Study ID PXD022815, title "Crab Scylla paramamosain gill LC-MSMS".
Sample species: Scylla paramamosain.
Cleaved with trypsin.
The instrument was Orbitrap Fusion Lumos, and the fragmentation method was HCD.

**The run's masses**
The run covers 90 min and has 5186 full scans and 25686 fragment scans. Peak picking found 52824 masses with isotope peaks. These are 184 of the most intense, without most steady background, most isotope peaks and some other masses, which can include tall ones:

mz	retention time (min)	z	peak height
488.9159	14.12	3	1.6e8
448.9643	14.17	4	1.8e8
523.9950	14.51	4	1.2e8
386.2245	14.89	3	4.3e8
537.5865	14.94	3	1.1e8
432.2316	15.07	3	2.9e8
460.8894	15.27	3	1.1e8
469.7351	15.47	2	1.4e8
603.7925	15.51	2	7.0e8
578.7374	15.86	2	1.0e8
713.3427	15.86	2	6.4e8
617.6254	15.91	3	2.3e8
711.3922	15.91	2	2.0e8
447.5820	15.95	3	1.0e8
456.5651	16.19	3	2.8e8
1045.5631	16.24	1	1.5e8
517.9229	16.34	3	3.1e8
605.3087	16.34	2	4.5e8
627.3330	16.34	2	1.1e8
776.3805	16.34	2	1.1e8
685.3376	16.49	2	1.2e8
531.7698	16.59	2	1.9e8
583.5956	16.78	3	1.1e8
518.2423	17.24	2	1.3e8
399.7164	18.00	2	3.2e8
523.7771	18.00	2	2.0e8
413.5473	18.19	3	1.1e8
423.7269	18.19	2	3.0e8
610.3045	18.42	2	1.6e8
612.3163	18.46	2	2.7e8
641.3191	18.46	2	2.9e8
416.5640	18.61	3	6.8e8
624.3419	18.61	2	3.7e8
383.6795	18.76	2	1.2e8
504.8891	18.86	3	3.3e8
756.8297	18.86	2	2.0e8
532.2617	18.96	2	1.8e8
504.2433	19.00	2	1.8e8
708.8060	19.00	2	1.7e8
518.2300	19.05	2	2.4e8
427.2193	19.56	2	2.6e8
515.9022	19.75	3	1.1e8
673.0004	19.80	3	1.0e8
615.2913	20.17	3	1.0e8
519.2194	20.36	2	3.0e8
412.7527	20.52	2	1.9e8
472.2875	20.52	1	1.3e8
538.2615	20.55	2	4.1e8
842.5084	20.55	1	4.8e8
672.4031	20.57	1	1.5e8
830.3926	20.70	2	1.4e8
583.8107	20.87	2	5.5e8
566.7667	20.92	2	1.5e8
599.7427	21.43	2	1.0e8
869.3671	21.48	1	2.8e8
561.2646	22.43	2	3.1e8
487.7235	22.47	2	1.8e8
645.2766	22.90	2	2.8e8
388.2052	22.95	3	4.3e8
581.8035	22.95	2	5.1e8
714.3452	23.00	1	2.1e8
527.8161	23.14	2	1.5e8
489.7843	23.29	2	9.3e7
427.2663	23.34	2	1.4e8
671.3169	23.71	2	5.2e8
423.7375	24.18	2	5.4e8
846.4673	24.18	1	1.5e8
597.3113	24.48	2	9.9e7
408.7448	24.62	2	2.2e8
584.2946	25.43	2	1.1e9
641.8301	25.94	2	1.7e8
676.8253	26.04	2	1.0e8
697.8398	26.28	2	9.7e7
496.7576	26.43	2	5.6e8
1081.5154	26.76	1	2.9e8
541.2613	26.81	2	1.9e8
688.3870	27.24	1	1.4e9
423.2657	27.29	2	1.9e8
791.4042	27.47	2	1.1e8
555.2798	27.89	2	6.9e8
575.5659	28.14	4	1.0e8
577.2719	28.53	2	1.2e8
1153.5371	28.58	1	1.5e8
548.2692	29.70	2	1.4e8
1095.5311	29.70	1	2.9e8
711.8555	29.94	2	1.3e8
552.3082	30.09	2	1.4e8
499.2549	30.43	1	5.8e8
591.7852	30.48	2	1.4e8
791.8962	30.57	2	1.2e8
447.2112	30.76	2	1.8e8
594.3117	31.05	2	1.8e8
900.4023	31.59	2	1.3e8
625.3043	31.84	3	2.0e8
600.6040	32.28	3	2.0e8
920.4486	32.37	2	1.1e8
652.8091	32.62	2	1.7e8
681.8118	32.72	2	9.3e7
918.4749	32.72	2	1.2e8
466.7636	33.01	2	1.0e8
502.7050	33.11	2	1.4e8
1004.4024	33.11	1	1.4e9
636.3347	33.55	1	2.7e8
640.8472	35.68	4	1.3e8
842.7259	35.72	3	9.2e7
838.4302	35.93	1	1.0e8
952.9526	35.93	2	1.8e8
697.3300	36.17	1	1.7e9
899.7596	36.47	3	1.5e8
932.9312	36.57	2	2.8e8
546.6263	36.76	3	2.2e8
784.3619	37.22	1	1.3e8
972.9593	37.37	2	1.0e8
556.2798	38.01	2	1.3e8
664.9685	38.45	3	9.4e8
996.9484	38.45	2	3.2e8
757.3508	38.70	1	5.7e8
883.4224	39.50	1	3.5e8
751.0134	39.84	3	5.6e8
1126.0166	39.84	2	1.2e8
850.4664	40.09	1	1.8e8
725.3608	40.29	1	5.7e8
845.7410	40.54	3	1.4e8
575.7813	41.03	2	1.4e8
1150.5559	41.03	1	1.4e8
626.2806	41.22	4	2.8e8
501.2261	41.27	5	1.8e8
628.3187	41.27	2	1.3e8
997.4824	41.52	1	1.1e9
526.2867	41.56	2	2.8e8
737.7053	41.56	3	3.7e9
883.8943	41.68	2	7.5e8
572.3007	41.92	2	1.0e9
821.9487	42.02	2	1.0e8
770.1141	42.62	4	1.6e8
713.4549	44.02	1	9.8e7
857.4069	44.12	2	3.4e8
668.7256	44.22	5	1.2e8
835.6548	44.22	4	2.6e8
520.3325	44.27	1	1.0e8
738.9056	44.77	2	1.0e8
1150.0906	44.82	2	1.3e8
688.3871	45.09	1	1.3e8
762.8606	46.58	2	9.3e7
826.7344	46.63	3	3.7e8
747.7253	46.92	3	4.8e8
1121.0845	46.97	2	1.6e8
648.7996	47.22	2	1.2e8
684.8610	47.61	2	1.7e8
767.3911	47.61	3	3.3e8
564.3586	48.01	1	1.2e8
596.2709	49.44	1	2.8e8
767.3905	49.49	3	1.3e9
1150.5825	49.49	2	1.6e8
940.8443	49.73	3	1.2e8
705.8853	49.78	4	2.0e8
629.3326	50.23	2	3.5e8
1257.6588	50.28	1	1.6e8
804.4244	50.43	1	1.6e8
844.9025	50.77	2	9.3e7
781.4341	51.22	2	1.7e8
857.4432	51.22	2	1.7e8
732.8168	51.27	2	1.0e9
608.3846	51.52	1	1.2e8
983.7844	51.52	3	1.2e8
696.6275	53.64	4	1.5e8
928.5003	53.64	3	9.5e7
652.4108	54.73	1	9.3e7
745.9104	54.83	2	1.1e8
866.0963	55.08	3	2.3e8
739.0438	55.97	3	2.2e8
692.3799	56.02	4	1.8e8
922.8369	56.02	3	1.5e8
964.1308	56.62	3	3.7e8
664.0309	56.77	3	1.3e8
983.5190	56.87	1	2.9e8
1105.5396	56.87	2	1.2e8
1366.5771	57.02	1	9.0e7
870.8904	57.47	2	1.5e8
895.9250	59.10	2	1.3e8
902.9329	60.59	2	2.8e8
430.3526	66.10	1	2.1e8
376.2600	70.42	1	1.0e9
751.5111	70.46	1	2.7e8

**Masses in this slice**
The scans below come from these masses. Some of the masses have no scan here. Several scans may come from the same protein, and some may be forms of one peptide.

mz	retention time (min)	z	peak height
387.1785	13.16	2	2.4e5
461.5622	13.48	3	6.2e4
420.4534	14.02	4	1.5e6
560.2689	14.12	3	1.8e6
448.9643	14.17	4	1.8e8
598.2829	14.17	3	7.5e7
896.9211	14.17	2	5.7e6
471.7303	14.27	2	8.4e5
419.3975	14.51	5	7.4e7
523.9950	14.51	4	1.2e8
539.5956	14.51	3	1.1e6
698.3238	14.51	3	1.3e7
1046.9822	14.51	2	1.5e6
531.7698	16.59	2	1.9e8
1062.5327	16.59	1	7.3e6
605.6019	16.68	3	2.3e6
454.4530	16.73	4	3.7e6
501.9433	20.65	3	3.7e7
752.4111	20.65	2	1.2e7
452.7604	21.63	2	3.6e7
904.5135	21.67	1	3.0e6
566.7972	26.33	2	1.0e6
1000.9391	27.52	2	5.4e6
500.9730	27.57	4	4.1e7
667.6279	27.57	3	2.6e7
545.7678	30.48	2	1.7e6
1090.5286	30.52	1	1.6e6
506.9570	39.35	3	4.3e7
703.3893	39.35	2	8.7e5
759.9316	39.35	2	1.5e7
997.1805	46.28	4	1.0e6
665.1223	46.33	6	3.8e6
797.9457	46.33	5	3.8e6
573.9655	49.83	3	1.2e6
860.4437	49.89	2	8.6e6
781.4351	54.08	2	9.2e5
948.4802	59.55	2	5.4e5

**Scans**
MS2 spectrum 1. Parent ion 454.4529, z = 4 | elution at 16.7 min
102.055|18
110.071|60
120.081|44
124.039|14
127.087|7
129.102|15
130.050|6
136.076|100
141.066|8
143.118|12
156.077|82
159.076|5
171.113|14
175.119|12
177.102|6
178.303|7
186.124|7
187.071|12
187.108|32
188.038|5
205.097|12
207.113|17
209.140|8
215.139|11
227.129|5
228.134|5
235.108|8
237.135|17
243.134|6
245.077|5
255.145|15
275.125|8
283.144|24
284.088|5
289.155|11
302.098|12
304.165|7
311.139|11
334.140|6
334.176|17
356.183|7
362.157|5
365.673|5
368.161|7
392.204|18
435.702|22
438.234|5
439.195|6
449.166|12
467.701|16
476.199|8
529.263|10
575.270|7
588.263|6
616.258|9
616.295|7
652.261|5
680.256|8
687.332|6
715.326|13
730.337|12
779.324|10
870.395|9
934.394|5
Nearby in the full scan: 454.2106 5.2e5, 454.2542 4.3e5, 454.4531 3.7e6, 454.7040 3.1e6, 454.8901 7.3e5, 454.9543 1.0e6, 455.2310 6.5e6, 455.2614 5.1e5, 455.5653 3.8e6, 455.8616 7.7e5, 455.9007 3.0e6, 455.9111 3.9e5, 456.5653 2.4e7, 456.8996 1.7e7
Ion assignments: 156.08 [y1], 255.15 [y2], 392.20 [y3], 529.26 [y4], 616.30 [y5], 730.34 [y6], 365.67 [y6++], 439.20 [y7++], 934.39 [y8], 467.70 [y8++], 171.11 [b2], 334.18 [b3], 237.14 [y2-H2O], 870.40 [y8-CH4SO], 435.70 [y8-CH4SO++], 143.12 [a2], 159.08 [int. GE-CO], 177.10 [int. FG-CO], 187.07 [int. GE], 205.10 [int. FG], 207.11 [int. AY-CO], 235.11 [int. AY], 245.08 [int. ED], 275.13 [int. HH], 283.14 [int. YF-CO], 284.09 [int. GED-H2O], 302.10 [int. GED], 311.14 [int. YF], 334.14 [int. FGE], 362.16 [int. SHH], 368.16 [int. YFG], 449.17 [int. FGED], 476.20 [int. NSHH], 102.06 [E immonium], 110.07 [H immonium], 120.08 [F immonium], 136.08 [Y immonium]
Best hit: VAYFGEDVGM(+15.99)NSHHVH (99%)
Protein: Tyrosinase copper-binding domain-containing protein (O3P69_004987, A0AAW0UCQ1)

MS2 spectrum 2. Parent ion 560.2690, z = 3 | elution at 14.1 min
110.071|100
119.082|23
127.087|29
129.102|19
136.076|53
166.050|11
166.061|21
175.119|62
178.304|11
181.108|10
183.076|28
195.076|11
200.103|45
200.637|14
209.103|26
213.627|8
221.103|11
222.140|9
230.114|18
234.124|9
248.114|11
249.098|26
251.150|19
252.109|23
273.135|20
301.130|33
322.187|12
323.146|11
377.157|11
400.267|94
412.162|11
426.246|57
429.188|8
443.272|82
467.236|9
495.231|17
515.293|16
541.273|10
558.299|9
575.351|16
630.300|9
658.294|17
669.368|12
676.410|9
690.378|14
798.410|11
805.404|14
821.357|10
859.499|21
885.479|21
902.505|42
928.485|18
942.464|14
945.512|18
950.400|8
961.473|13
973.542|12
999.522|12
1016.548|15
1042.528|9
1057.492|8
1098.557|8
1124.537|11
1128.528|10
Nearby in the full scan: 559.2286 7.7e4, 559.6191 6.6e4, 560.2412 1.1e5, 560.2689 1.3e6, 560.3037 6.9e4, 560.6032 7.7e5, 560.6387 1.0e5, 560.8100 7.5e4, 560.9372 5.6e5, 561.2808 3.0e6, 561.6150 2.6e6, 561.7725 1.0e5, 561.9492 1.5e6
Ion assignments: 175.12 [y1], 575.35 [y5], 690.38 [y6], 805.40 [y7], 942.46 [y8], 1057.49 [y9], 1128.53 [y10], 251.15 [b2], 110.07 [H immonium], 136.08 [Y immonium]
Best hit: IHYHADHDDTVSIR (99%)
Protein: Tyrosinase copper-binding domain-containing protein (O3P69_004987, A0AAW0UCQ1)

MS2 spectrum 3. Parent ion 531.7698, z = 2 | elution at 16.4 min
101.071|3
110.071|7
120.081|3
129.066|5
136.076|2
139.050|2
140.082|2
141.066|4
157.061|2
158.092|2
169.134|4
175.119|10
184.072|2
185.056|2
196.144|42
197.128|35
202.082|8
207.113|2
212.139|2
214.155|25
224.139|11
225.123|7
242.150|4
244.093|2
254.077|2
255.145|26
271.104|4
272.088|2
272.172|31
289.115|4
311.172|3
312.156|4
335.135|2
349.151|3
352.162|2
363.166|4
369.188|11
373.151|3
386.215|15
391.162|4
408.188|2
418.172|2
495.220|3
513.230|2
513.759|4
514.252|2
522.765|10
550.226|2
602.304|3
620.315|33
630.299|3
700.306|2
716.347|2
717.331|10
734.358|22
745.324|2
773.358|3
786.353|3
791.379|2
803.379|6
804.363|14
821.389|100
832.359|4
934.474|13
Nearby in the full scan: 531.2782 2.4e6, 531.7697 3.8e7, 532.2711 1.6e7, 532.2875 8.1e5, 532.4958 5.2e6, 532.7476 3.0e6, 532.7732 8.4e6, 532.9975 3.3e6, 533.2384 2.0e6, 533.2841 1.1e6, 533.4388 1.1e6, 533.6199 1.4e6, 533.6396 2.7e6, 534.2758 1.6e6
Ion assignments: 175.12 [y1], 272.17 [y2], 386.22 [y3], 620.32 [y5], 734.36 [y6], 821.39 [y7], 934.47 [y8], 242.15 [b2], 158.09 [y1-NH3], 255.15 [y2-NH3], 369.19 [y3-NH3], 602.30 [y5-H2O], 716.35 [y6-H2O], 717.33 [y6-NH3], 803.38 [y7-H2O], 804.36 [y7-NH3], 224.14 [b2-H2O], 225.12 [b2-NH3], 311.17 [b3-H2O], 312.16 [b3-NH3], 513.23 [b5-NH3], 773.36 [b7-H2O], 101.07 [a1], 214.16 [a2], 522.77 [prec-H2O++], 184.07 [int. SN-H2O], 202.08 [int. SN], 271.10 [int. SNS-H2O], 289.12 [int. SNS], 349.15 [int. NSF], 120.08 [F immonium]
Best hit: QLSNSFNPR (99%)
Protein: Tyrosinase copper-binding domain-containing protein (O3P69_004987, A0AAW0UCQ1)

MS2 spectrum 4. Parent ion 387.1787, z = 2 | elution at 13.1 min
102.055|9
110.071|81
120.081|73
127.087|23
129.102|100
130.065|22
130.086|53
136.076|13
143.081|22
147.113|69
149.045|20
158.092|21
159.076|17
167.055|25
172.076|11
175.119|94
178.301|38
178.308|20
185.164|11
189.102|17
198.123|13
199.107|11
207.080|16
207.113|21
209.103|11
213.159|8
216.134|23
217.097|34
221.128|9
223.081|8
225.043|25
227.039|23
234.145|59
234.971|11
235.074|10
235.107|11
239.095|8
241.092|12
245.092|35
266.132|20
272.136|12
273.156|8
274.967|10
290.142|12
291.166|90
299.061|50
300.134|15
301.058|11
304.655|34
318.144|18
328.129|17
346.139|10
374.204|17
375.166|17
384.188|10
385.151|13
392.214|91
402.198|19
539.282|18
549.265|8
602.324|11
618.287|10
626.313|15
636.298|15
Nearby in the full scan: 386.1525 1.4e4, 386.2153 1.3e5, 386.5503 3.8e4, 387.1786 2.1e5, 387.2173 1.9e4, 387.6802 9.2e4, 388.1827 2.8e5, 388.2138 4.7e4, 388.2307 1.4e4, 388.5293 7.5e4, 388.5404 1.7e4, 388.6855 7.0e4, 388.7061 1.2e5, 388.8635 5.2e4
Ion assignments: 147.11 [y1], 234.15 [y2], 291.17 [y3], 392.21 [y4], 539.28 [y5], 626.31 [y6], 235.07 [b2], 129.10 [y1-H2O], 130.09 [y1-NH3], 216.13 [y2-H2O], 273.16 [y3-H2O], 374.20 [y4-H2O], 304.66 [y6-H2O++], 318.14 [b3-CH4SO], 207.08 [a2], 120.08 [F immonium]
Best hit: M(+15.99)SFTGSK (99%)
Protein: Tyrosinase copper-binding domain-containing protein (O3P69_004987, A0AAW0UCQ1)

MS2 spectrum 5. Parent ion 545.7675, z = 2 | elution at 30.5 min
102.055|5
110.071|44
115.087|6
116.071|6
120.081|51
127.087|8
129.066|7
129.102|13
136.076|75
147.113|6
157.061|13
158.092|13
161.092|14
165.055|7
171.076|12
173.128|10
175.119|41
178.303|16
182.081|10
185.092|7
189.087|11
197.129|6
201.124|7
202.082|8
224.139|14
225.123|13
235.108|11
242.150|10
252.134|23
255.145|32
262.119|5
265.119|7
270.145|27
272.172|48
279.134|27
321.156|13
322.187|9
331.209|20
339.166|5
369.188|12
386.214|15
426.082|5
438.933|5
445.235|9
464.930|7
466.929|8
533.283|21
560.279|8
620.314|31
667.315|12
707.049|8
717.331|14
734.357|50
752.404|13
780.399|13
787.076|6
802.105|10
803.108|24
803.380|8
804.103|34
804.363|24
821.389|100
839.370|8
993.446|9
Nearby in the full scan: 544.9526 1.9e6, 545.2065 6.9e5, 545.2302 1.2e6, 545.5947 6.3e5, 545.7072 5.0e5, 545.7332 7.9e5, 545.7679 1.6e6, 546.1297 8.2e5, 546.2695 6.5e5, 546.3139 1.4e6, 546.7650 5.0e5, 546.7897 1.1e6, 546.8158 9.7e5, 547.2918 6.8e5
Relative to scan 3, the neutral mass is about 28.00 Da heavier. Recurring here: that scan's y1, y2, y3, y5, y6 and y7. Moved by the same mass: that scan's b2 to 270.15.
Ion assignments: 175.12 [y1], 272.17 [y2], 386.21 [y3], 533.28 [y4], 620.31 [y5], 734.36 [y6], 821.39 [y7], 157.06 [b1], 270.15 [b2], 158.09 [y1-NH3], 255.15 [y2-NH3], 369.19 [y3-NH3], 717.33 [y6-NH3], 803.38 [y7-H2O], 804.36 [y7-NH3], 252.13 [b2-H2O], 339.17 [b3-H2O], 129.07 [a1], 242.15 [a2], 173.13 [int. LS-CO], 201.12 [int. LS], 202.08 [int. SN], 235.11 [int. SF], 262.12 [int. FN], 120.08 [F immonium]
Best hit: (+27.99)-QLSNSFNPR (90%)
Protein: Tyrosinase copper-binding domain-containing protein (O3P69_004987, A0AAW0UCQ1)

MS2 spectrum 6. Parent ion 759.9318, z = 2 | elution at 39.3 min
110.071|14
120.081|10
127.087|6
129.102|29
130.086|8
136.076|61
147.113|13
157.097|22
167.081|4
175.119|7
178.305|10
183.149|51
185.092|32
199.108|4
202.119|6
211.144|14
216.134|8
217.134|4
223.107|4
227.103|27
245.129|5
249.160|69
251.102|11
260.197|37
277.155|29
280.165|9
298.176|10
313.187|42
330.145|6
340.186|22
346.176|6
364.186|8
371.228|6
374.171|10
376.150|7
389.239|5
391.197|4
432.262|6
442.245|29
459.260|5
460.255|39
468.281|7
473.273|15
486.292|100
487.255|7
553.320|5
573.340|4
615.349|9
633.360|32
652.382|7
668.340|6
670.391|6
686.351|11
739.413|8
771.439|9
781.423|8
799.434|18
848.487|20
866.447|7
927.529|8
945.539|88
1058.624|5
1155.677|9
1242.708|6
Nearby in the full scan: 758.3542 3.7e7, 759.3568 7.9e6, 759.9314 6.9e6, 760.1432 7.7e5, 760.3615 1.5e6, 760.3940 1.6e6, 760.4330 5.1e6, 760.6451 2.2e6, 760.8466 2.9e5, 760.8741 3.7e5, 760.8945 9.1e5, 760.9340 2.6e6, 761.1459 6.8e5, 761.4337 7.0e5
Ion assignments: 147.11 [y1], 260.20 [y2], 389.24 [y3], 486.29 [y4], 633.36 [y5], 848.49 [y7], 945.54 [y8], 473.27 [y8++], 1058.62 [y9], 1155.68 [y10], 1242.71 [y11], 277.16 [b2], 364.19 [b3], 129.10 [y1-H2O], 130.09 [y1-NH3], 371.23 [y3-H2O], 468.28 [y4-H2O], 615.35 [y5-H2O], 927.53 [y8-H2O], 346.18 [b3-H2O], 249.16 [a2], 157.10 [int. SP-CO], 167.08 [int. SP-H2O], 183.15 [int. PI-CO], 185.09 [int. SP], 199.11 [int. PE-CO], 211.14 [int. PI], 216.13 [int. SK], 217.13 [int. FP-CO], 223.11 [int. YS-CO], 227.10 [int. PE], 245.13 [int. FP], 251.10 [int. YS], 280.17 [int. SPI-H2O], 298.18 [int. SPI], 313.19 [int. PSK], 340.19 [int. PEL], 374.17 [int. FPE], 460.26 [int. PSKF], 487.26 [int. FPEL], 670.39 [int. PIPSKF], 686.35 [int. PSKFPE], 120.08 [F immonium], 136.08 [Y immonium]
Best hit: IYSPIPSKFPELK (99%)
Protein: Tyrosinase copper-binding domain-containing protein (O3P69_004987, A0AAW0UCQ1)

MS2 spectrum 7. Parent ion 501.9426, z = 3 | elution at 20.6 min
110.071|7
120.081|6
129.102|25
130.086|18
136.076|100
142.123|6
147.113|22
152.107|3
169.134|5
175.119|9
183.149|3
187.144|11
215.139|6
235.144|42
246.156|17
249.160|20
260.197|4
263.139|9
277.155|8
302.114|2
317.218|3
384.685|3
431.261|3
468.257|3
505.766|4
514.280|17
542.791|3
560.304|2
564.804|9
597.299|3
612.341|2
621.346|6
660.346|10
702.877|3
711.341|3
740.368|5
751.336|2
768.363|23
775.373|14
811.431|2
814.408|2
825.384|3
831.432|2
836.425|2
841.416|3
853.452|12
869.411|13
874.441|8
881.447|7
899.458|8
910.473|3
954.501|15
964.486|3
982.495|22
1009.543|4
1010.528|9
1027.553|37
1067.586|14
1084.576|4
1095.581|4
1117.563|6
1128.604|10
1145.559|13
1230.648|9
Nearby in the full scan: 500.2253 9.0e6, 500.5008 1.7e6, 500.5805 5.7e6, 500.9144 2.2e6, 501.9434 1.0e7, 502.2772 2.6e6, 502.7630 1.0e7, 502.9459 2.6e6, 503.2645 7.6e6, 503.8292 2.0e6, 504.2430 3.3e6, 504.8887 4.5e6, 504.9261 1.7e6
Ion assignments: 147.11 [y1], 260.20 [y2], 317.22 [y3], 431.26 [y4], 560.30 [y5], 831.43 [y7], 1027.55 [y9], 514.28 [y9++], 1128.60 [y10], 564.80 [y10++], 621.35 [y11++], 702.88 [y12++], 263.14 [b2], 129.10 [y1-H2O], 130.09 [y1-NH3], 814.41 [y7-NH3], 1009.54 [y9-H2O], 1010.53 [y9-NH3], 505.77 [y9-NH3++], 612.34 [y11-H2O++], 235.14 [a2], 187.14 [int. LT-CO], 215.14 [int. LT], 249.16 [int. YL-CO], 277.16 [int. YL], 468.26 [int. PVRD], 597.30 [int. PVRDE], 711.34 [int. PVRDEN], 136.08 [Y immonium]
Best hit: VYLTPVRDENGIK (99%)
Protein: Tyrosinase copper-binding domain-containing protein (O3P69_004987, A0AAW0UCQ1)

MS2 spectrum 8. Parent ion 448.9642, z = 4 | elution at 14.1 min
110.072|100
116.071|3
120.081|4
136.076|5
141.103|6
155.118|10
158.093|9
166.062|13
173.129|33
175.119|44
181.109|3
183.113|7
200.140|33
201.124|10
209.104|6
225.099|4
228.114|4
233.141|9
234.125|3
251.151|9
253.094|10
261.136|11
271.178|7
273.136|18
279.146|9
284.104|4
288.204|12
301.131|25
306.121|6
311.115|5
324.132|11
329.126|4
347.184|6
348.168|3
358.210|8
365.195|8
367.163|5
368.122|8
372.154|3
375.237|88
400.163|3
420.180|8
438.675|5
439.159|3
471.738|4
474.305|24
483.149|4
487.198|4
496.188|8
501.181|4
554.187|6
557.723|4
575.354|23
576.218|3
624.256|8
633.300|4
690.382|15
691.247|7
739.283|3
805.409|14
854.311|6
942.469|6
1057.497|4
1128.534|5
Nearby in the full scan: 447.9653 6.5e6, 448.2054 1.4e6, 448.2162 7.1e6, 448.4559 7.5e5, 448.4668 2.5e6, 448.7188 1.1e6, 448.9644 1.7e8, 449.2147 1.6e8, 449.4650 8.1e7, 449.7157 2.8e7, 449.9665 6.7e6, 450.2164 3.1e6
Compared with scan 2, the neutral mass is about 114.04 Da heavier. The peaks in common include that scan's y1, y5, y6, y7, y8, y9 and y10. Shifted by that mass: that scan's b2 to 365.20 (b3 here).
Ion assignments: 175.12 [y1], 288.20 [y2], 375.24 [y3], 474.31 [y4], 575.35 [y5], 690.38 [y6], 805.41 [y7], 942.47 [y8], 471.74 [y8++], 1057.50 [y9], 1128.53 [y10], 633.30 [y11++], 365.20 [b3], 158.09 [y1-NH3], 271.18 [y2-NH3], 358.21 [y3-NH3], 347.18 [b3-H2O], 348.17 [b3-NH3], 200.14 [a2], 173.13 [int. TV-CO], 181.11 [int. HA-CO], 183.11 [int. TV-H2O], 201.12 [int. TV], 209.10 [int. HA], 225.10 [int. DH-CO], 251.15 [int. IH], 253.09 [int. DH], 273.14 [int. HY-CO], 301.13 [int. HY], 324.13 [int. HAD], 368.12 [int. DHD], 439.16 [int. ADHD], 483.15 [int. DHDD], 487.20 [int. YHAD], 110.07 [H immonium], 136.08 [Y immonium]
Best hit: NIHYHADHDDTVSIR (99%)
Protein: Tyrosinase copper-binding domain-containing protein (O3P69_004987, A0AAW0UCQ1)

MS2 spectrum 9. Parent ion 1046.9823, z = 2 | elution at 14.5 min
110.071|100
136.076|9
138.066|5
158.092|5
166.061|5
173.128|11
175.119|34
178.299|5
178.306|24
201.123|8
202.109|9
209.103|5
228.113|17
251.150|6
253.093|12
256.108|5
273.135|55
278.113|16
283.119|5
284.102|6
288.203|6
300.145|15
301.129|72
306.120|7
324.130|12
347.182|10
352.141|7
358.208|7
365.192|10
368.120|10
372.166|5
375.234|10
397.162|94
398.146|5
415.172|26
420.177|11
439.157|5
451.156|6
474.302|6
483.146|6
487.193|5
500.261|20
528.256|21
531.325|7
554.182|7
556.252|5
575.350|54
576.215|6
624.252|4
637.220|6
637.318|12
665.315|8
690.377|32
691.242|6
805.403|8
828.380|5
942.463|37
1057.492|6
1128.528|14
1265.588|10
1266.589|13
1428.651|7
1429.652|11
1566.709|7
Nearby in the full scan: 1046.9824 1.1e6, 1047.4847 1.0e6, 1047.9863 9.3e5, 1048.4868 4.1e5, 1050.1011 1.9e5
Against scan 8, the neutral mass is about 300.12 Da heavier. Shared peaks include scan 8's y3, y4, y5, y6, y7, y8, y9 and y10. Shifted by that mass: that scan's b3 to 665.32 (b5 here).
Ion assignments: 175.12 [y1], 288.20 [y2], 375.23 [y3], 474.30 [y4], 575.35 [y5], 690.38 [y6], 805.40 [y7], 942.46 [y8], 1057.49 [y9], 1128.53 [y10], 1265.59 [y11], 1428.65 [y12], 301.13 [b2], 415.17 [b3], 528.26 [b4], 665.32 [b5], 828.38 [b6], 158.09 [y1-NH3], 358.21 [y3-NH3], 556.25 [y10-NH3++], 283.12 [b2-H2O], 397.16 [b3-H2O], 398.15 [b3-NH3], 273.14 [a2], 500.26 [a4], 637.32 [a5], 173.13 [int. TV-CO], 201.12 [int. TV], 209.10 [int. HA], 251.15 [int. IH], 253.09 [int. DH], 278.11 [int. YN], 324.13 [int. HAD], 365.19 [int. NIH], 368.12 [int. DHD], 372.17 [int. YHA], 439.16 [int. ADHD], 483.15 [int. DHDD], 487.19 [int. YHAD], 110.07 [H immonium], 136.08 [Y immonium], 1266.59 [y11 iso1], 1429.65 [y12 iso1]
Best hit: HYNIHYHADHDDTVSIR (99%)
Protein: Tyrosinase copper-binding domain-containing protein (O3P69_004987, A0AAW0UCQ1)

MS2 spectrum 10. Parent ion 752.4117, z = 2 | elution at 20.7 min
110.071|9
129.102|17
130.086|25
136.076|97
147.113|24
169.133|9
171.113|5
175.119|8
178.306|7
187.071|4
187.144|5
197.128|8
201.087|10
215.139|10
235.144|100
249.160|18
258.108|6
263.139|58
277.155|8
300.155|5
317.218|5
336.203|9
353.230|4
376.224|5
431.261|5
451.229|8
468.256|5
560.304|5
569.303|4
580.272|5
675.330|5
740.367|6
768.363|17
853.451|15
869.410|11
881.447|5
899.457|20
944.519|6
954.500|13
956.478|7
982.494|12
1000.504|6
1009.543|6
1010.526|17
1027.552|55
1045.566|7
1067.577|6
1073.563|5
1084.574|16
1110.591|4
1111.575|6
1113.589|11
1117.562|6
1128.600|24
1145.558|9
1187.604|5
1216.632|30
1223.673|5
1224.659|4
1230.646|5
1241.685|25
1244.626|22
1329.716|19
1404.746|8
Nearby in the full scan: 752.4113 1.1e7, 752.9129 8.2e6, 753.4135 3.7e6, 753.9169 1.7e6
The same neutral mass as scan 7, at another charge and at about the same time. The peaks in common include scan 7's b2, y1, y3, y4, y5, y9 and y10.
Ion assignments: 147.11 [y1], 317.22 [y3], 431.26 [y4], 560.30 [y5], 675.33 [y6], 1027.55 [y9], 1128.60 [y10], 1241.69 [y11], 1404.75 [y12], 263.14 [b2], 376.22 [b3], 944.52 [b8], 1073.56 [b9], 1187.60 [b10], 1244.63 [b11], 129.10 [y1-H2O], 130.09 [y1-NH3], 1009.54 [y9-H2O], 1010.53 [y9-NH3], 1110.59 [y10-H2O], 1111.58 [y10-NH3], 1223.67 [y11-H2O], 1224.66 [y11-NH3], 235.14 [a2], 1045.57 [a9], 1216.63 [a11], 169.13 [int. PV-CO], 171.11 [int. GI], 187.14 [int. LT-CO], 197.13 [int. PV], 215.14 [int. LT], 249.16 [int. YL-CO], 277.16 [int. YL], 353.23 [int. PVR], 468.26 [int. PVRD], 136.08 [Y immonium]
Best hit: VYLTPVRDENGIK (99%)
Protein: Tyrosinase copper-binding domain-containing protein (O3P69_004987, A0AAW0UCQ1)

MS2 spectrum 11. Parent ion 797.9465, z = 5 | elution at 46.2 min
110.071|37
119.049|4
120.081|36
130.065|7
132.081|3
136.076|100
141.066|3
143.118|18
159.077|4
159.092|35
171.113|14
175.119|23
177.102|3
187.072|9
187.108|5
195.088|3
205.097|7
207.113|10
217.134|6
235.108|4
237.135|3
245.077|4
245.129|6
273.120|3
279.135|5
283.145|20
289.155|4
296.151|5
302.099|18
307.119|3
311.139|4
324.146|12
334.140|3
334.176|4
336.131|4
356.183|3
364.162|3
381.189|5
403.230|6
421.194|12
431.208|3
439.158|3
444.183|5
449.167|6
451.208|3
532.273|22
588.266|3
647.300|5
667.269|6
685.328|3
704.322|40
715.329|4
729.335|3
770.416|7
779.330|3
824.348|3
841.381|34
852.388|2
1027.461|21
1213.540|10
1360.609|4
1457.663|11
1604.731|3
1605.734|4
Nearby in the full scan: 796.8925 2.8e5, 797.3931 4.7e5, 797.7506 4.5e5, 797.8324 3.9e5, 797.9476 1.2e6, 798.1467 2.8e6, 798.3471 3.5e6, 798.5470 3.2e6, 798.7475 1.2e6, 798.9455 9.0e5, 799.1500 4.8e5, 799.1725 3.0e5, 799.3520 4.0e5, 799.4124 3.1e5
Ion assignments: 175.12 [y1], 403.23 [y3], 532.27 [y4], 647.30 [y5], 704.32 [y6], 841.38 [y7], 421.19 [y7++], 1027.46 [y8], 1213.54 [y9], 1360.61 [y10], 1457.66 [y11], 729.34 [y11++], 1604.73 [y12], 171.11 [b2], 334.18 [b3], 273.12 [y2-NH3], 824.35 [y7-NH3], 143.12 [a2], 159.08 [int. GE-CO], 177.10 [int. FG-CO], 187.07 [int. GE], 195.09 [int. HG], 205.10 [int. FG], 207.11 [int. AY-CO], 217.13 [int. FP-CO], 235.11 [int. AY], 237.14 [int. HV], 245.08 [int. ED], 245.13 [int. FP], 283.15 [int. YF-CO], 296.15 [int. HW-CO], 302.10 [int. GED], 311.14 [int. YF], 324.15 [int. HW], 334.14 [int. FGE], 431.21 [int. PFW], 439.16 [int. HGDE], 449.17 [int. FGED], 110.07 [H immonium], 120.08 [F immonium], 136.08 [Y immonium], 159.09 [W immonium], 1605.73 [y12 iso1]
Best hit: VAYFGEDVGM(+15.99)NSHHVHWHM(+15.99)DFPFWWHGDEIDR (85%); anything else (15%)
Protein: Tyrosinase copper-binding domain-containing protein (O3P69_004987, A0AAW0UCQ1)

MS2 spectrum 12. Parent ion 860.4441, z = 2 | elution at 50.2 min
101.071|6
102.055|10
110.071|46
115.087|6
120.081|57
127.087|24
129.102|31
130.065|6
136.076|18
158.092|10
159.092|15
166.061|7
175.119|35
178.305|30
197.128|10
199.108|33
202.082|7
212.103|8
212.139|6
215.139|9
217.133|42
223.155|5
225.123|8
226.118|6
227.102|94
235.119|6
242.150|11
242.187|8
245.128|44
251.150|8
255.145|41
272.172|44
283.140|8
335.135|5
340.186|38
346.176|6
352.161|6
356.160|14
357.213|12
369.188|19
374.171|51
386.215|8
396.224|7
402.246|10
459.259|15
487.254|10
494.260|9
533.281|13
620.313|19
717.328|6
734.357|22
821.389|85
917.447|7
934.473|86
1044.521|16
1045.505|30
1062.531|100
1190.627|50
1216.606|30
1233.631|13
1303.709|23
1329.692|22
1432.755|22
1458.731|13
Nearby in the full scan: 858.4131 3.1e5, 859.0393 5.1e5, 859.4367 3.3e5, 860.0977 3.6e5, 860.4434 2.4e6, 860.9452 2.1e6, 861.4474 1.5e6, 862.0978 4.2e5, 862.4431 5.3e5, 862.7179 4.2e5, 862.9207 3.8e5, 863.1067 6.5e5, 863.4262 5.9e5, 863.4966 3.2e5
Relative to scan 3, the neutral mass is about 657.35 Da heavier. The peaks in common include scan 3's y1, y2, y3, y5, y6, y7 and y8.
Ion assignments: 175.12 [y1], 272.17 [y2], 386.22 [y3], 533.28 [y4], 620.31 [y5], 734.36 [y6], 821.39 [y7], 934.47 [y8], 1062.53 [y9], 1233.63 [y10], 245.13 [b2], 374.17 [b3], 487.25 [b4], 158.09 [y1-NH3], 255.15 [y2-NH3], 369.19 [y3-NH3], 717.33 [y6-NH3], 917.45 [y8-NH3], 1044.52 [y9-H2O], 1045.51 [y9-NH3], 1216.61 [y10-NH3], 1329.69 [y11-NH3], 1458.73 [y12-NH3], 356.16 [b3-H2O], 217.13 [a2], 346.18 [a3], 459.26 [a4], 199.11 [int. PE-CO], 202.08 [int. SN], 212.10 [int. NP], 227.10 [int. PE], 242.15 [int. QL], 340.19 [int. PEL], 101.07 [Q immonium], 102.06 [E immonium], 120.08 [F immonium]
Best hit: FPELK(+43.01)QLSNSFNPR (90%)
Protein: Tyrosinase copper-binding domain-containing protein (O3P69_004987, A0AAW0UCQ1)

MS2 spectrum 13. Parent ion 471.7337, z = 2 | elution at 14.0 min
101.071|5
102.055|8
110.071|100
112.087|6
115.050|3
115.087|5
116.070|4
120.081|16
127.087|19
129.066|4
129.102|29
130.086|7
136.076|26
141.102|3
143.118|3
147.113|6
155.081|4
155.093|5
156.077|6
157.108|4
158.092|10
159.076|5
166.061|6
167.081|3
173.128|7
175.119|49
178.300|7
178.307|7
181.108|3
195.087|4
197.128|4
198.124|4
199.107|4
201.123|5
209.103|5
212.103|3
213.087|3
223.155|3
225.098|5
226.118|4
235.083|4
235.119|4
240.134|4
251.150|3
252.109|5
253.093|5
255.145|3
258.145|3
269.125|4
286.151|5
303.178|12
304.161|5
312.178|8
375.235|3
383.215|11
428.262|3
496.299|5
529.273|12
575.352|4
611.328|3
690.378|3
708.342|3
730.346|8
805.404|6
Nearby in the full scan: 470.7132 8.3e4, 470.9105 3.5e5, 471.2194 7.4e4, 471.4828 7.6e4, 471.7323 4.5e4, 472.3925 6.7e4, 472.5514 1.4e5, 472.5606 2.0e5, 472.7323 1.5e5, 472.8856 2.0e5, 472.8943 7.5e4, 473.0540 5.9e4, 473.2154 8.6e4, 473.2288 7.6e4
Compared with scan 2, the neutral mass is about 736.33 Da lighter. Recurring here: that scan's y1, y5, y6 and y7.
Ion assignments: 175.12 [y1], 375.24 [y3], 575.35 [y5], 690.38 [y6], 805.40 [y7], 253.09 [b2], 157.11 [y1-H2O], 158.09 [y1-NH3], 235.08 [b2-H2O], 225.10 [a2], 110.07 [H immonium], 112.09 [R-NH3 immonium]
Best hit: HDDTVSIR (98%)
Protein: Tyrosinase copper-binding domain-containing protein (O3P69_004987, A0AAW0UCQ1)

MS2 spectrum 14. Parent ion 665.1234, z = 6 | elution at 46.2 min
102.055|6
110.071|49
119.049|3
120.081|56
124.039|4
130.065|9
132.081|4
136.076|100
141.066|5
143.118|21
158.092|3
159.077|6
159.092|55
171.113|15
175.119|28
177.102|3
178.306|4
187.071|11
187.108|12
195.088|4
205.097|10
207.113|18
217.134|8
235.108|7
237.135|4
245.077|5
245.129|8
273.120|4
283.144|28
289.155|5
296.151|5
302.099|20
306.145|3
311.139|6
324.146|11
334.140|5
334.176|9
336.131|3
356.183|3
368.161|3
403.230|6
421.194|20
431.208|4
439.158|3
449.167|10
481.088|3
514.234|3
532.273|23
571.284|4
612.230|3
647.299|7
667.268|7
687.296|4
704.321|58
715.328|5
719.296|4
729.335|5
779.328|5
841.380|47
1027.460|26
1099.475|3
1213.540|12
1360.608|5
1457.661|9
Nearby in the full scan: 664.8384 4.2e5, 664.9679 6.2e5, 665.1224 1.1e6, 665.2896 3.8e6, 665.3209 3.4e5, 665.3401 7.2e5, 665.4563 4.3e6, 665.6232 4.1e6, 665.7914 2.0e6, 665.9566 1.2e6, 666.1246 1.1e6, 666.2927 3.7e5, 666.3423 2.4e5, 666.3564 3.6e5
Same neutral mass as scan 11, at another charge and at about the same time. Recurring here: scan 11's y6, y7, y7++, y8, y9, y10, y11 and y11++.
Ion assignments: 175.12 [y1], 403.23 [y3], 532.27 [y4], 647.30 [y5], 704.32 [y6], 841.38 [y7], 421.19 [y7++], 1027.46 [y8], 514.23 [y8++], 1213.54 [y9], 1360.61 [y10], 1457.66 [y11], 729.34 [y11++], 171.11 [b2], 334.18 [b3], 158.09 [y1-NH3], 273.12 [y2-NH3], 687.30 [y6-NH3], 143.12 [a2], 159.08 [int. GE-CO], 177.10 [int. FG-CO], 187.07 [int. GE], 195.09 [int. HG], 205.10 [int. FG], 207.11 [int. AY-CO], 217.13 [int. FP-CO], 235.11 [int. AY], 237.14 [int. HV], 245.08 [int. ED], 245.13 [int. FP], 283.14 [int. YF-CO], 296.15 [int. HW-CO], 302.10 [int. GED], 311.14 [int. YF], 324.15 [int. HW], 334.14 [int. FGE], 368.16 [int. YFG], 431.21 [int. PFW], 439.16 [int. HGDE], 449.17 [int. FGED], 102.06 [E immonium], 110.07 [H immonium], 120.08 [F immonium], 136.08 [Y immonium], 159.09 [W immonium]
Best hit: VAYFGEDVGM(+15.99)NSHHVHWHM(+15.99)DFPFWWHGDEIDR (90%)
Protein: Tyrosinase copper-binding domain-containing protein (O3P69_004987, A0AAW0UCQ1)

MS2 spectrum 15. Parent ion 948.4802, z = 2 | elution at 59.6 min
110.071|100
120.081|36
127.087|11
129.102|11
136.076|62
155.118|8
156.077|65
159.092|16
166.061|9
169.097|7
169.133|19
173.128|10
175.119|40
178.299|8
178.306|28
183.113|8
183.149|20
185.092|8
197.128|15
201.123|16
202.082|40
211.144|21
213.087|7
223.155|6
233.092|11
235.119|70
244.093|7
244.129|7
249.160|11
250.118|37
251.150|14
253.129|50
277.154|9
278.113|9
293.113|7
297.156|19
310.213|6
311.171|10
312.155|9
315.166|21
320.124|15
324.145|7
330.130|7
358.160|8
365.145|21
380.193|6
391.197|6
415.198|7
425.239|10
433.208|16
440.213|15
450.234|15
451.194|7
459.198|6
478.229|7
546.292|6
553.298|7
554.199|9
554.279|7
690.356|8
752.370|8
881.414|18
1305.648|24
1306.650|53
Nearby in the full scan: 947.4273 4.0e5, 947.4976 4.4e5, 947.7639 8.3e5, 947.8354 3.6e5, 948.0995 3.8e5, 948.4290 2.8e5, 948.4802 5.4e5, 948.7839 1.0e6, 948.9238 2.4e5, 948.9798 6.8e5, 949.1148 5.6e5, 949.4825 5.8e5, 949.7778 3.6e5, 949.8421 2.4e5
Ion assignments: 175.12 [y1], 752.37 [y5], 881.41 [y6], 1305.65 [y10], 201.12 [b2], 315.17 [b3], 478.23 [b4], 459.20 [y3-NH3], 183.11 [b2-H2O], 297.16 [b3-H2O], 173.13 [a2], 450.23 [a4], 310.21 [int. PLV], 358.16 [int. DEL], 365.15 [int. SNY], 391.20 [int. NYL], 425.24 [int. PLVD], 554.28 [int. PLVDE], 136.08 [Y immonium], 159.09 [W immonium]
Best hit: LSNYLPLVDELYWDR (99%)
Protein: Tyrosinase copper-binding domain-containing protein (O3P69_004987, A0AAW0UCQ1)

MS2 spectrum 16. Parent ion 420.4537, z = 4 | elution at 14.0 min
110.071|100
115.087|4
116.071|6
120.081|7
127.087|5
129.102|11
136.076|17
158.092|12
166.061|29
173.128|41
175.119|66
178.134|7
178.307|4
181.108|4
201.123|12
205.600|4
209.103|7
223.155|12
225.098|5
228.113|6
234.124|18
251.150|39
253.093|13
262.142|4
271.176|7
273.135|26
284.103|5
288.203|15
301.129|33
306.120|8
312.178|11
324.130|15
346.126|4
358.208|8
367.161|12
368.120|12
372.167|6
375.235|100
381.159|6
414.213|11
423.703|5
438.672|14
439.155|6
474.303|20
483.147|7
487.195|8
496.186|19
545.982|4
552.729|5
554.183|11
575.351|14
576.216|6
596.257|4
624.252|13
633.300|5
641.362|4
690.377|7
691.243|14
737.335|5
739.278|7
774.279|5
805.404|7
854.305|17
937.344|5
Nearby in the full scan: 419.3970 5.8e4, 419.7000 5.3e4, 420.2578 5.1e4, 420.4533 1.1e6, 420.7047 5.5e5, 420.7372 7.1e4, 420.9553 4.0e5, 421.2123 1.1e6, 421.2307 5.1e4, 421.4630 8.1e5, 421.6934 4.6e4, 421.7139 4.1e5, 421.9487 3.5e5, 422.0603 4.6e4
Same neutral mass as scan 2, at another charge and at about the same time. Shared peaks include scan 2's b2, y1, y5, y6 and y7.
Ion assignments: 175.12 [y1], 288.20 [y2], 375.24 [y3], 474.30 [y4], 575.35 [y5], 690.38 [y6], 805.40 [y7], 633.30 [y11++], 251.15 [b2], 414.21 [b3], 737.34 [b6], 552.73 [b9++], 158.09 [y1-NH3], 271.18 [y2-NH3], 358.21 [y3-NH3], 223.16 [a2], 173.13 [int. TV-CO], 181.11 [int. HA-CO], 201.12 [int. TV], 209.10 [int. HA], 225.10 [int. DH-CO], 253.09 [int. DH], 273.14 [int. HY-CO], 301.13 [int. HY], 324.13 [int. HAD], 368.12 [int. DHD], 372.17 [int. YHA], 439.16 [int. ADHD], 483.15 [int. DHDD], 487.20 [int. YHAD], 110.07 [H immonium], 136.08 [Y immonium]
Best hit: IHYHADHDDTVSIR (99%)
Protein: Tyrosinase copper-binding domain-containing protein (O3P69_004987, A0AAW0UCQ1)

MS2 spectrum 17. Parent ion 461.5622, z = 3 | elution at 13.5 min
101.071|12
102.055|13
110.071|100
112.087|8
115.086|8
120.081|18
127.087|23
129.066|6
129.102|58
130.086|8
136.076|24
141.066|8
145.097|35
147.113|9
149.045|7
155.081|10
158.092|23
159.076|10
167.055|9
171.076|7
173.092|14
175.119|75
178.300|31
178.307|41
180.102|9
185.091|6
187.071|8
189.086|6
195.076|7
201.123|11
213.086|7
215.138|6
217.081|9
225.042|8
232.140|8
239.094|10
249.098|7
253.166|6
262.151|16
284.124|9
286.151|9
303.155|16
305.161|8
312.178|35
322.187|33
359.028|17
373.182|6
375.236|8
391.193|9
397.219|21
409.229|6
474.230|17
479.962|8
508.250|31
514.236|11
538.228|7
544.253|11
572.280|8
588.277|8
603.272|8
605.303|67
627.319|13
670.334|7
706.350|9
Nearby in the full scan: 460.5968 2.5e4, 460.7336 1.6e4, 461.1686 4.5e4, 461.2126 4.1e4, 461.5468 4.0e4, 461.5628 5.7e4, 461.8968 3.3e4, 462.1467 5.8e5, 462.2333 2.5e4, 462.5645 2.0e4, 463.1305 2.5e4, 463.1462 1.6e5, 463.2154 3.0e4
Ion assignments: 175.12 [y1], 322.19 [y2], 508.25 [y4], 605.30 [y5], 303.16 [y5++], 706.35 [y6], 173.09 [b2], 158.09 [y1-NH3], 305.16 [y2-NH3], 588.28 [y5-NH3], 155.08 [b2-H2O], 145.10 [a2], 284.12 [int. PGE], 101.07 [Q immonium], 102.06 [E immonium], 112.09 [R-NH3 immonium], 120.08 [F immonium]
Best hit: TAKM(+15.99)TQTPGEFR (99%)
Protein: Tyrosinase copper-binding domain-containing protein (O3P69_004987, A0AAW0UCQ1)

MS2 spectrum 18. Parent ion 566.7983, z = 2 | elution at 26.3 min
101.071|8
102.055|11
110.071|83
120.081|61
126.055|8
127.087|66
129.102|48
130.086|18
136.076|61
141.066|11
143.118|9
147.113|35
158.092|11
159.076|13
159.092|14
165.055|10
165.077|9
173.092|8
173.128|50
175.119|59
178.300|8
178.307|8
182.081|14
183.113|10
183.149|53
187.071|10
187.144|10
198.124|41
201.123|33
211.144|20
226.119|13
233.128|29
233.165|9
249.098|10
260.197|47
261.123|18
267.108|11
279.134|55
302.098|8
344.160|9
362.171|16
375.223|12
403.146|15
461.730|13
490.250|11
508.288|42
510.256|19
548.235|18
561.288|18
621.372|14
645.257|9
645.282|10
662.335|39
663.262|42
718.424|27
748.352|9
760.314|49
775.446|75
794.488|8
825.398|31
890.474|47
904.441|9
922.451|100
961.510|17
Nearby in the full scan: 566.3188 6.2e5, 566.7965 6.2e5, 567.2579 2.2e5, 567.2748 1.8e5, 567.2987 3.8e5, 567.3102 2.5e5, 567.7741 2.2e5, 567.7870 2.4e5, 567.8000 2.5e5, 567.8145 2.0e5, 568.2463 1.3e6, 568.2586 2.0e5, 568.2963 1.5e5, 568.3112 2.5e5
Ion assignments: 147.11 [y1], 260.20 [y2], 375.22 [y3], 490.25 [y4], 561.29 [y5], 662.34 [y6], 825.40 [y7], 922.45 [y8], 461.73 [y8++], 510.26 [y9++], 211.14 [b2], 129.10 [y1-H2O], 130.09 [y1-NH3], 904.44 [y8-H2O], 183.15 [a2], 302.10 [int. ADD], 344.16 [int. PYT-H2O], 362.17 [int. PYT], 403.15 [int. TADD], 548.24 [int. PYTAD], 663.26 [int. PYTADD], 136.08 [Y immonium]
Best hit: LPPYTADDLK (99%)
Protein: Tyrosinase copper-binding domain-containing protein (O3P69_004987, A0AAW0UCQ1)

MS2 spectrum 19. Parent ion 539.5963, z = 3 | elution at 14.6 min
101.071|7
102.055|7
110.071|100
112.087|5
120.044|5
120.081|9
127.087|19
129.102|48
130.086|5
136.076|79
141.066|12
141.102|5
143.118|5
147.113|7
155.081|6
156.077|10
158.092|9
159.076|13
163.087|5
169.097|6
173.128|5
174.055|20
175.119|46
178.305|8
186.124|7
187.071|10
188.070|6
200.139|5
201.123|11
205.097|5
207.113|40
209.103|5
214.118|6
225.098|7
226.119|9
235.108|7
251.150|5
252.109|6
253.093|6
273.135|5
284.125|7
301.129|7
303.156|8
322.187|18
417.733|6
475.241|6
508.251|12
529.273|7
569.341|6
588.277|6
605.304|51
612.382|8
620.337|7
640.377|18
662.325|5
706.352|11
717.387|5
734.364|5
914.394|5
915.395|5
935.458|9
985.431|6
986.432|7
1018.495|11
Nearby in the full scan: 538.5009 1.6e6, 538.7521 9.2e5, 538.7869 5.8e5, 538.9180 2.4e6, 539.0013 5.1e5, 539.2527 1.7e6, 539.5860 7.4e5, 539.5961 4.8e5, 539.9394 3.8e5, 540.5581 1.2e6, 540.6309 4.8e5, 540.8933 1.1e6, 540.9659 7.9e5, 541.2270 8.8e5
Against scan 17, the neutral mass is about 234.10 Da heavier. Recurring here: that scan's y1, y2, y4, y5, y5++ and y6.
Ion assignments: 175.12 [y1], 322.19 [y2], 226.12 [y3++], 508.25 [y4], 605.30 [y5], 303.16 [y5++], 706.35 [y6], 935.46 [y8], 235.11 [b2], 158.09 [y1-NH3], 588.28 [y5-NH3], 1018.50 [y9-CH4SO], 207.11 [a2], 284.13 [int. PGE], 101.07 [Q immonium], 102.06 [E immonium], 112.09 [R-NH3 immonium], 120.08 [F immonium], 136.08 [Y immonium]
Best hit: AYTAKM(+15.99)TQTPGEFR (99%)
Protein: Tyrosinase copper-binding domain-containing protein (O3P69_004987, A0AAW0UCQ1)

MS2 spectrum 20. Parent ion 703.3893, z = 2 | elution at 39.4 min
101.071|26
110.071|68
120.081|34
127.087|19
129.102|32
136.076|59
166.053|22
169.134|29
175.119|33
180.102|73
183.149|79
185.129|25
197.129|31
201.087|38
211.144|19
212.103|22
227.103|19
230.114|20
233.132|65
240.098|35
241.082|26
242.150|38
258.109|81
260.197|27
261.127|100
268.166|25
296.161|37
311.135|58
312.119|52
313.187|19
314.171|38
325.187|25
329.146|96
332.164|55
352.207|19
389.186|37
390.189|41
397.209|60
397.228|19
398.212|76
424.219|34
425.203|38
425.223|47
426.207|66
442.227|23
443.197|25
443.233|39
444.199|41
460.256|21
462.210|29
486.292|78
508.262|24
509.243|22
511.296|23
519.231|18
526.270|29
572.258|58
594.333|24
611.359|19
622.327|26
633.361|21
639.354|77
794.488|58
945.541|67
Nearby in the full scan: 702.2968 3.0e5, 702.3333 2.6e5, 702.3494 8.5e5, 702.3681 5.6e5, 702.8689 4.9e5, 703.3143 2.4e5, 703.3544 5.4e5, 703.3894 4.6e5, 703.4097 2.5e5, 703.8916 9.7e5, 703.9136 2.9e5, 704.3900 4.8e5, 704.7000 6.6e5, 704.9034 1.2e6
Against scan 6, the neutral mass is about 113.08 Da lighter. The two peak together, so the shorter may have broken off the longer in the ion source. The peaks in common include that scan's y2, y4, y5 and y8.
Ion assignments: 260.20 [y2], 486.29 [y4], 633.36 [y5], 945.54 [y8], 129.10 [y1-H2O], 443.23 [b4-H2O], 120.08 [F immonium], 136.08 [Y immonium]
Best hit: YSPIPSKFPELK (65%); anything else (35%)
Protein: Tyrosinase copper-binding domain-containing protein (O3P69_004987, A0AAW0UCQ1), if the peptide is right

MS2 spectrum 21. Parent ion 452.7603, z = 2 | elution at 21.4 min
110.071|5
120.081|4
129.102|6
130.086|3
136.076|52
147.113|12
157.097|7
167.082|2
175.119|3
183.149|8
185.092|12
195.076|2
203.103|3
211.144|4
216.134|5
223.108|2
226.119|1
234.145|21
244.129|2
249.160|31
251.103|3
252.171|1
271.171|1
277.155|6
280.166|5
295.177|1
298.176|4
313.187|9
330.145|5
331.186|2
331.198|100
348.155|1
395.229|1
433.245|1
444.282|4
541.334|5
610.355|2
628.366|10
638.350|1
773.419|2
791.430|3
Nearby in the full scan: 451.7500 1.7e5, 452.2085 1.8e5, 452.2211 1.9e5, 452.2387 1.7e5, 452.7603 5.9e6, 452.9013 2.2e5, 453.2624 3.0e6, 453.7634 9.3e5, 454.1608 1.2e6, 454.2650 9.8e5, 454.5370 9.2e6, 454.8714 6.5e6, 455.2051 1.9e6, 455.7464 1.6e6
Against scan 6, this peptide measures about 614.34 Da lighter. Shared peaks include scan 6's b2 and y1. Moved by the same mass: that scan's y7 to 234.15 (y2 here), y8 to 331.20 (y3 here), y9 to 444.28 (y4 here), y10 to 541.33 (y5 here), y11 to 628.37 (y6 here).
Ion assignments: 147.11 [y1], 234.15 [y2], 331.20 [y3], 444.28 [y4], 541.33 [y5], 271.17 [y5++], 628.37 [y6], 791.43 [y7], 277.16 [b2], 129.10 [y1-H2O], 130.09 [y1-NH3], 216.13 [y2-H2O], 313.19 [y3-H2O], 610.36 [y6-H2O], 773.42 [y7-H2O], 249.16 [a2], 157.10 [int. SP-CO], 167.08 [int. SP-H2O], 183.15 [int. PI-CO], 185.09 [int. SP], 211.14 [int. PI], 223.11 [int. YS-CO], 251.10 [int. YS], 280.17 [int. SPI-H2O], 298.18 [int. SPI], 330.15 [int. YSP-H2O], 348.16 [int. YSP], 395.23 [int. SPIP], 136.08 [Y immonium]
Best hit: IYSPIPSK (99%)
Protein: Tyrosinase copper-binding domain-containing protein (O3P69_004987, A0AAW0UCQ1)

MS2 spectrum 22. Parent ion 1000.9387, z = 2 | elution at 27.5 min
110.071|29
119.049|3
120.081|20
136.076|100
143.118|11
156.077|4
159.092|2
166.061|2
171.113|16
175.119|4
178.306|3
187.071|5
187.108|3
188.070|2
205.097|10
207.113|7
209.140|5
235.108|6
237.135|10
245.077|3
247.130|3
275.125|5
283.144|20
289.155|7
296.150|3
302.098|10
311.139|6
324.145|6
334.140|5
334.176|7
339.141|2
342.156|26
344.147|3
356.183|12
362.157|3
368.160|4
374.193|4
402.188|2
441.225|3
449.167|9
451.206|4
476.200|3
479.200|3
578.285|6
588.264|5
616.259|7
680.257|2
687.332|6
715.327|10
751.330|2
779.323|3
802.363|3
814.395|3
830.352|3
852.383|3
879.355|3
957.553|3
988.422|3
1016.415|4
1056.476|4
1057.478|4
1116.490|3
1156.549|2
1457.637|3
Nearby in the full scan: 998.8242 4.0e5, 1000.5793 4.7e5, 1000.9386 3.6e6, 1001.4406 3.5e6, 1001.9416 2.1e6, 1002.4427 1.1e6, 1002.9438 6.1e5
Compared with scan 1, this peptide measures about 186.08 Da heavier. The peaks in common include scan 1's b2 and b3. Moved by the same mass: that scan's y1 to 342.16 (y2 here), y2 to 441.23 (y3 here), y3 to 578.29 (y4 here).
Ion assignments: 205.10 [y1], 342.16 [y2], 441.23 [y3], 578.29 [y4], 171.11 [b2], 334.18 [b3], 324.15 [y2-H2O], 1056.48 [y9-CH4SO], 143.12 [a2], 187.07 [int. GE], 207.11 [int. AY-CO], 209.14 [int. HV-CO], 235.11 [int. AY], 237.14 [int. HV], 245.08 [int. ED], 247.13 [int. HH-CO], 275.13 [int. HH], 283.14 [int. YF-CO], 302.10 [int. GED], 311.14 [int. YF], 334.14 [int. FGE], 339.14 [int. NSH], 344.15 [int. EDV], 362.16 [int. SHH], 368.16 [int. YFG], 374.19 [int. HHV], 449.17 [int. FGED], 476.20 [int. NSHH], 110.07 [H immonium], 120.08 [F immonium], 136.08 [Y immonium], 159.09 [W immonium], 1057.48 [y9-CH4SO iso1]
Best hit: VAYFGEDVGM(+15.99)NSHHVHW (90%)
Protein: Tyrosinase copper-binding domain-containing protein (O3P69_004987, A0AAW0UCQ1)

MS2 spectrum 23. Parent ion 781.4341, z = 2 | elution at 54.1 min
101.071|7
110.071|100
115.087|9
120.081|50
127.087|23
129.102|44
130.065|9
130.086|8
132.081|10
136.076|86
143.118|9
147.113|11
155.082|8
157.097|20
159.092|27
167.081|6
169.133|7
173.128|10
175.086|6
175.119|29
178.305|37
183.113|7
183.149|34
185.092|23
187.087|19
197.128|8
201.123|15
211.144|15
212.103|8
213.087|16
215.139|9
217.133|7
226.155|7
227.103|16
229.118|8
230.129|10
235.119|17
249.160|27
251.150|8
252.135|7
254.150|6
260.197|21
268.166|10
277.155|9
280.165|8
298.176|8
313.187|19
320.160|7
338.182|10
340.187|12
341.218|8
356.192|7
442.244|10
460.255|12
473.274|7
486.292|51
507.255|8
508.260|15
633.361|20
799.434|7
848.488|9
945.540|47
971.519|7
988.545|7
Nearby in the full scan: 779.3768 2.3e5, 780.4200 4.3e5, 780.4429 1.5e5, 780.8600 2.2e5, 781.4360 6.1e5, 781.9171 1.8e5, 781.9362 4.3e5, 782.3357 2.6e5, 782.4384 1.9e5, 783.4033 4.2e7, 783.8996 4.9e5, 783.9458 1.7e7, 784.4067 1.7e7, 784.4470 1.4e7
Relative to scan 6, this peptide measures about 43.00 Da heavier. The peaks in common include that scan's y1, y2, y4, y5, y7, y8 and y8++. Moved by the same mass: that scan's b2 to 320.16.
Ion assignments: 147.11 [y1], 260.20 [y2], 486.29 [y4], 633.36 [y5], 848.49 [y7], 945.54 [y8], 473.27 [y8++], 157.10 [b1], 320.16 [b2], 130.09 [y1-NH3], 129.10 [a1], 280.17 [int. SPI-H2O], 298.18 [int. SPI], 313.19 [int. PSK], 340.19 [int. PEL], 460.26 [int. PSKF], 120.08 [F immonium], 136.08 [Y immonium]
Best hit: (+43.01)-IYSPIPSKFPELK (85%); anything else (15%)
Protein: Tyrosinase copper-binding domain-containing protein (O3P69_004987, A0AAW0UCQ1)

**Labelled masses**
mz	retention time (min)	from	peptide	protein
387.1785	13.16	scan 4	M(+15.99)SFTGSK	Tyrosinase copper-binding domain-containing protein (A0AAW0UCQ1)
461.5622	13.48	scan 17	TAKM(+15.99)TQTPGEFR	Tyrosinase copper-binding domain-containing protein (A0AAW0UCQ1)
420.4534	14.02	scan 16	IHYHADHDDTVSIR	Tyrosinase copper-binding domain-containing protein (A0AAW0UCQ1)
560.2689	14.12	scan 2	IHYHADHDDTVSIR	Tyrosinase copper-binding domain-containing protein (A0AAW0UCQ1)
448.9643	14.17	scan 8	NIHYHADHDDTVSIR	Tyrosinase copper-binding domain-containing protein (A0AAW0UCQ1)
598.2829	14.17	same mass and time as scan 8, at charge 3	NIHYHADHDDTVSIR	Tyrosinase copper-binding domain-containing protein (A0AAW0UCQ1)
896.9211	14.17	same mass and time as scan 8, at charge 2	NIHYHADHDDTVSIR	Tyrosinase copper-binding domain-containing protein (A0AAW0UCQ1)
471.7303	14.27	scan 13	HDDTVSIR	Tyrosinase copper-binding domain-containing protein (A0AAW0UCQ1)
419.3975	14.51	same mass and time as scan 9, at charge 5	HYNIHYHADHDDTVSIR	Tyrosinase copper-binding domain-containing protein (A0AAW0UCQ1)
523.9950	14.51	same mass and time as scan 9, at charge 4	HYNIHYHADHDDTVSIR	Tyrosinase copper-binding domain-containing protein (A0AAW0UCQ1)
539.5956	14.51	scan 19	AYTAKM(+15.99)TQTPGEFR	Tyrosinase copper-binding domain-containing protein (A0AAW0UCQ1)
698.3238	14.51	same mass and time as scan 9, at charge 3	HYNIHYHADHDDTVSIR	Tyrosinase copper-binding domain-containing protein (A0AAW0UCQ1)
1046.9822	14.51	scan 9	HYNIHYHADHDDTVSIR	Tyrosinase copper-binding domain-containing protein (A0AAW0UCQ1)
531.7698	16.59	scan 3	QLSNSFNPR	Tyrosinase copper-binding domain-containing protein (A0AAW0UCQ1)
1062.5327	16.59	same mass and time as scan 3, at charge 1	QLSNSFNPR	Tyrosinase copper-binding domain-containing protein (A0AAW0UCQ1)
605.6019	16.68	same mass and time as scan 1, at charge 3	VAYFGEDVGM(+15.99)NSHHVH	Tyrosinase copper-binding domain-containing protein (A0AAW0UCQ1)
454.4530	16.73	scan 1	VAYFGEDVGM(+15.99)NSHHVH	Tyrosinase copper-binding domain-containing protein (A0AAW0UCQ1)
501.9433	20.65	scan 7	VYLTPVRDENGIK	Tyrosinase copper-binding domain-containing protein (A0AAW0UCQ1)
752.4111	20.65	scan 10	VYLTPVRDENGIK	Tyrosinase copper-binding domain-containing protein (A0AAW0UCQ1)
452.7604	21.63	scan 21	IYSPIPSK	Tyrosinase copper-binding domain-containing protein (A0AAW0UCQ1)
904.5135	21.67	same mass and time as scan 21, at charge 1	IYSPIPSK	Tyrosinase copper-binding domain-containing protein (A0AAW0UCQ1)
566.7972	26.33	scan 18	LPPYTADDLK	Tyrosinase copper-binding domain-containing protein (A0AAW0UCQ1)
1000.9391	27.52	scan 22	VAYFGEDVGM(+15.99)NSHHVHW	Tyrosinase copper-binding domain-containing protein (A0AAW0UCQ1)
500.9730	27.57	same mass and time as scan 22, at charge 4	VAYFGEDVGM(+15.99)NSHHVHW	Tyrosinase copper-binding domain-containing protein (A0AAW0UCQ1)
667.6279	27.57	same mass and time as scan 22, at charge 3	VAYFGEDVGM(+15.99)NSHHVHW	Tyrosinase copper-binding domain-containing protein (A0AAW0UCQ1)
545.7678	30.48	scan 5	(+27.99)-QLSNSFNPR	Tyrosinase copper-binding domain-containing protein (A0AAW0UCQ1)
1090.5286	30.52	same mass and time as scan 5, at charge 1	(+27.99)-QLSNSFNPR	Tyrosinase copper-binding domain-containing protein (A0AAW0UCQ1)
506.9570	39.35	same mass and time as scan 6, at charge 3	IYSPIPSKFPELK	Tyrosinase copper-binding domain-containing protein (A0AAW0UCQ1)
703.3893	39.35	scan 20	YSPIPSKFPELK (uncertain)	Tyrosinase copper-binding domain-containing protein (A0AAW0UCQ1), if the peptide is right
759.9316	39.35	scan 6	IYSPIPSKFPELK	Tyrosinase copper-binding domain-containing protein (A0AAW0UCQ1)
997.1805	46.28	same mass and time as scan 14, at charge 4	VAYFGEDVGM(+15.99)NSHHVHWHM(+15.99)DFPFWWHGDEIDR	Tyrosinase copper-binding domain-containing protein (A0AAW0UCQ1)
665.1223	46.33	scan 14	VAYFGEDVGM(+15.99)NSHHVHWHM(+15.99)DFPFWWHGDEIDR	Tyrosinase copper-binding domain-containing protein (A0AAW0UCQ1)
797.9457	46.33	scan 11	VAYFGEDVGM(+15.99)NSHHVHWHM(+15.99)DFPFWWHGDEIDR	Tyrosinase copper-binding domain-containing protein (A0AAW0UCQ1)
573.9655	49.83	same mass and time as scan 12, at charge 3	FPELK(+43.01)QLSNSFNPR	Tyrosinase copper-binding domain-containing protein (A0AAW0UCQ1)
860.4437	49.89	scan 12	FPELK(+43.01)QLSNSFNPR	Tyrosinase copper-binding domain-containing protein (A0AAW0UCQ1)
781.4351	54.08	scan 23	(+43.01)-IYSPIPSKFPELK	Tyrosinase copper-binding domain-containing protein (A0AAW0UCQ1)
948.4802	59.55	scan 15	LSNYLPLVDELYWDR	Tyrosinase copper-binding domain-containing protein (A0AAW0UCQ1)

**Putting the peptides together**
- Scans 1, 2, 3, 4, 5, 6, 7, 8, 9, 10, 11, 12, 13, 14, 15, 16, 17, 18, 19, 21, 22 and 23: 17 peptides of Tyrosinase copper-binding domain-containing protein (O3P69_004987, A0AAW0UCQ1). These scans cover residues 35-56, 170-190, 197-228, 249-263, 411-420 and 473-502 of its 664 residues. Scan 20 may belong here too.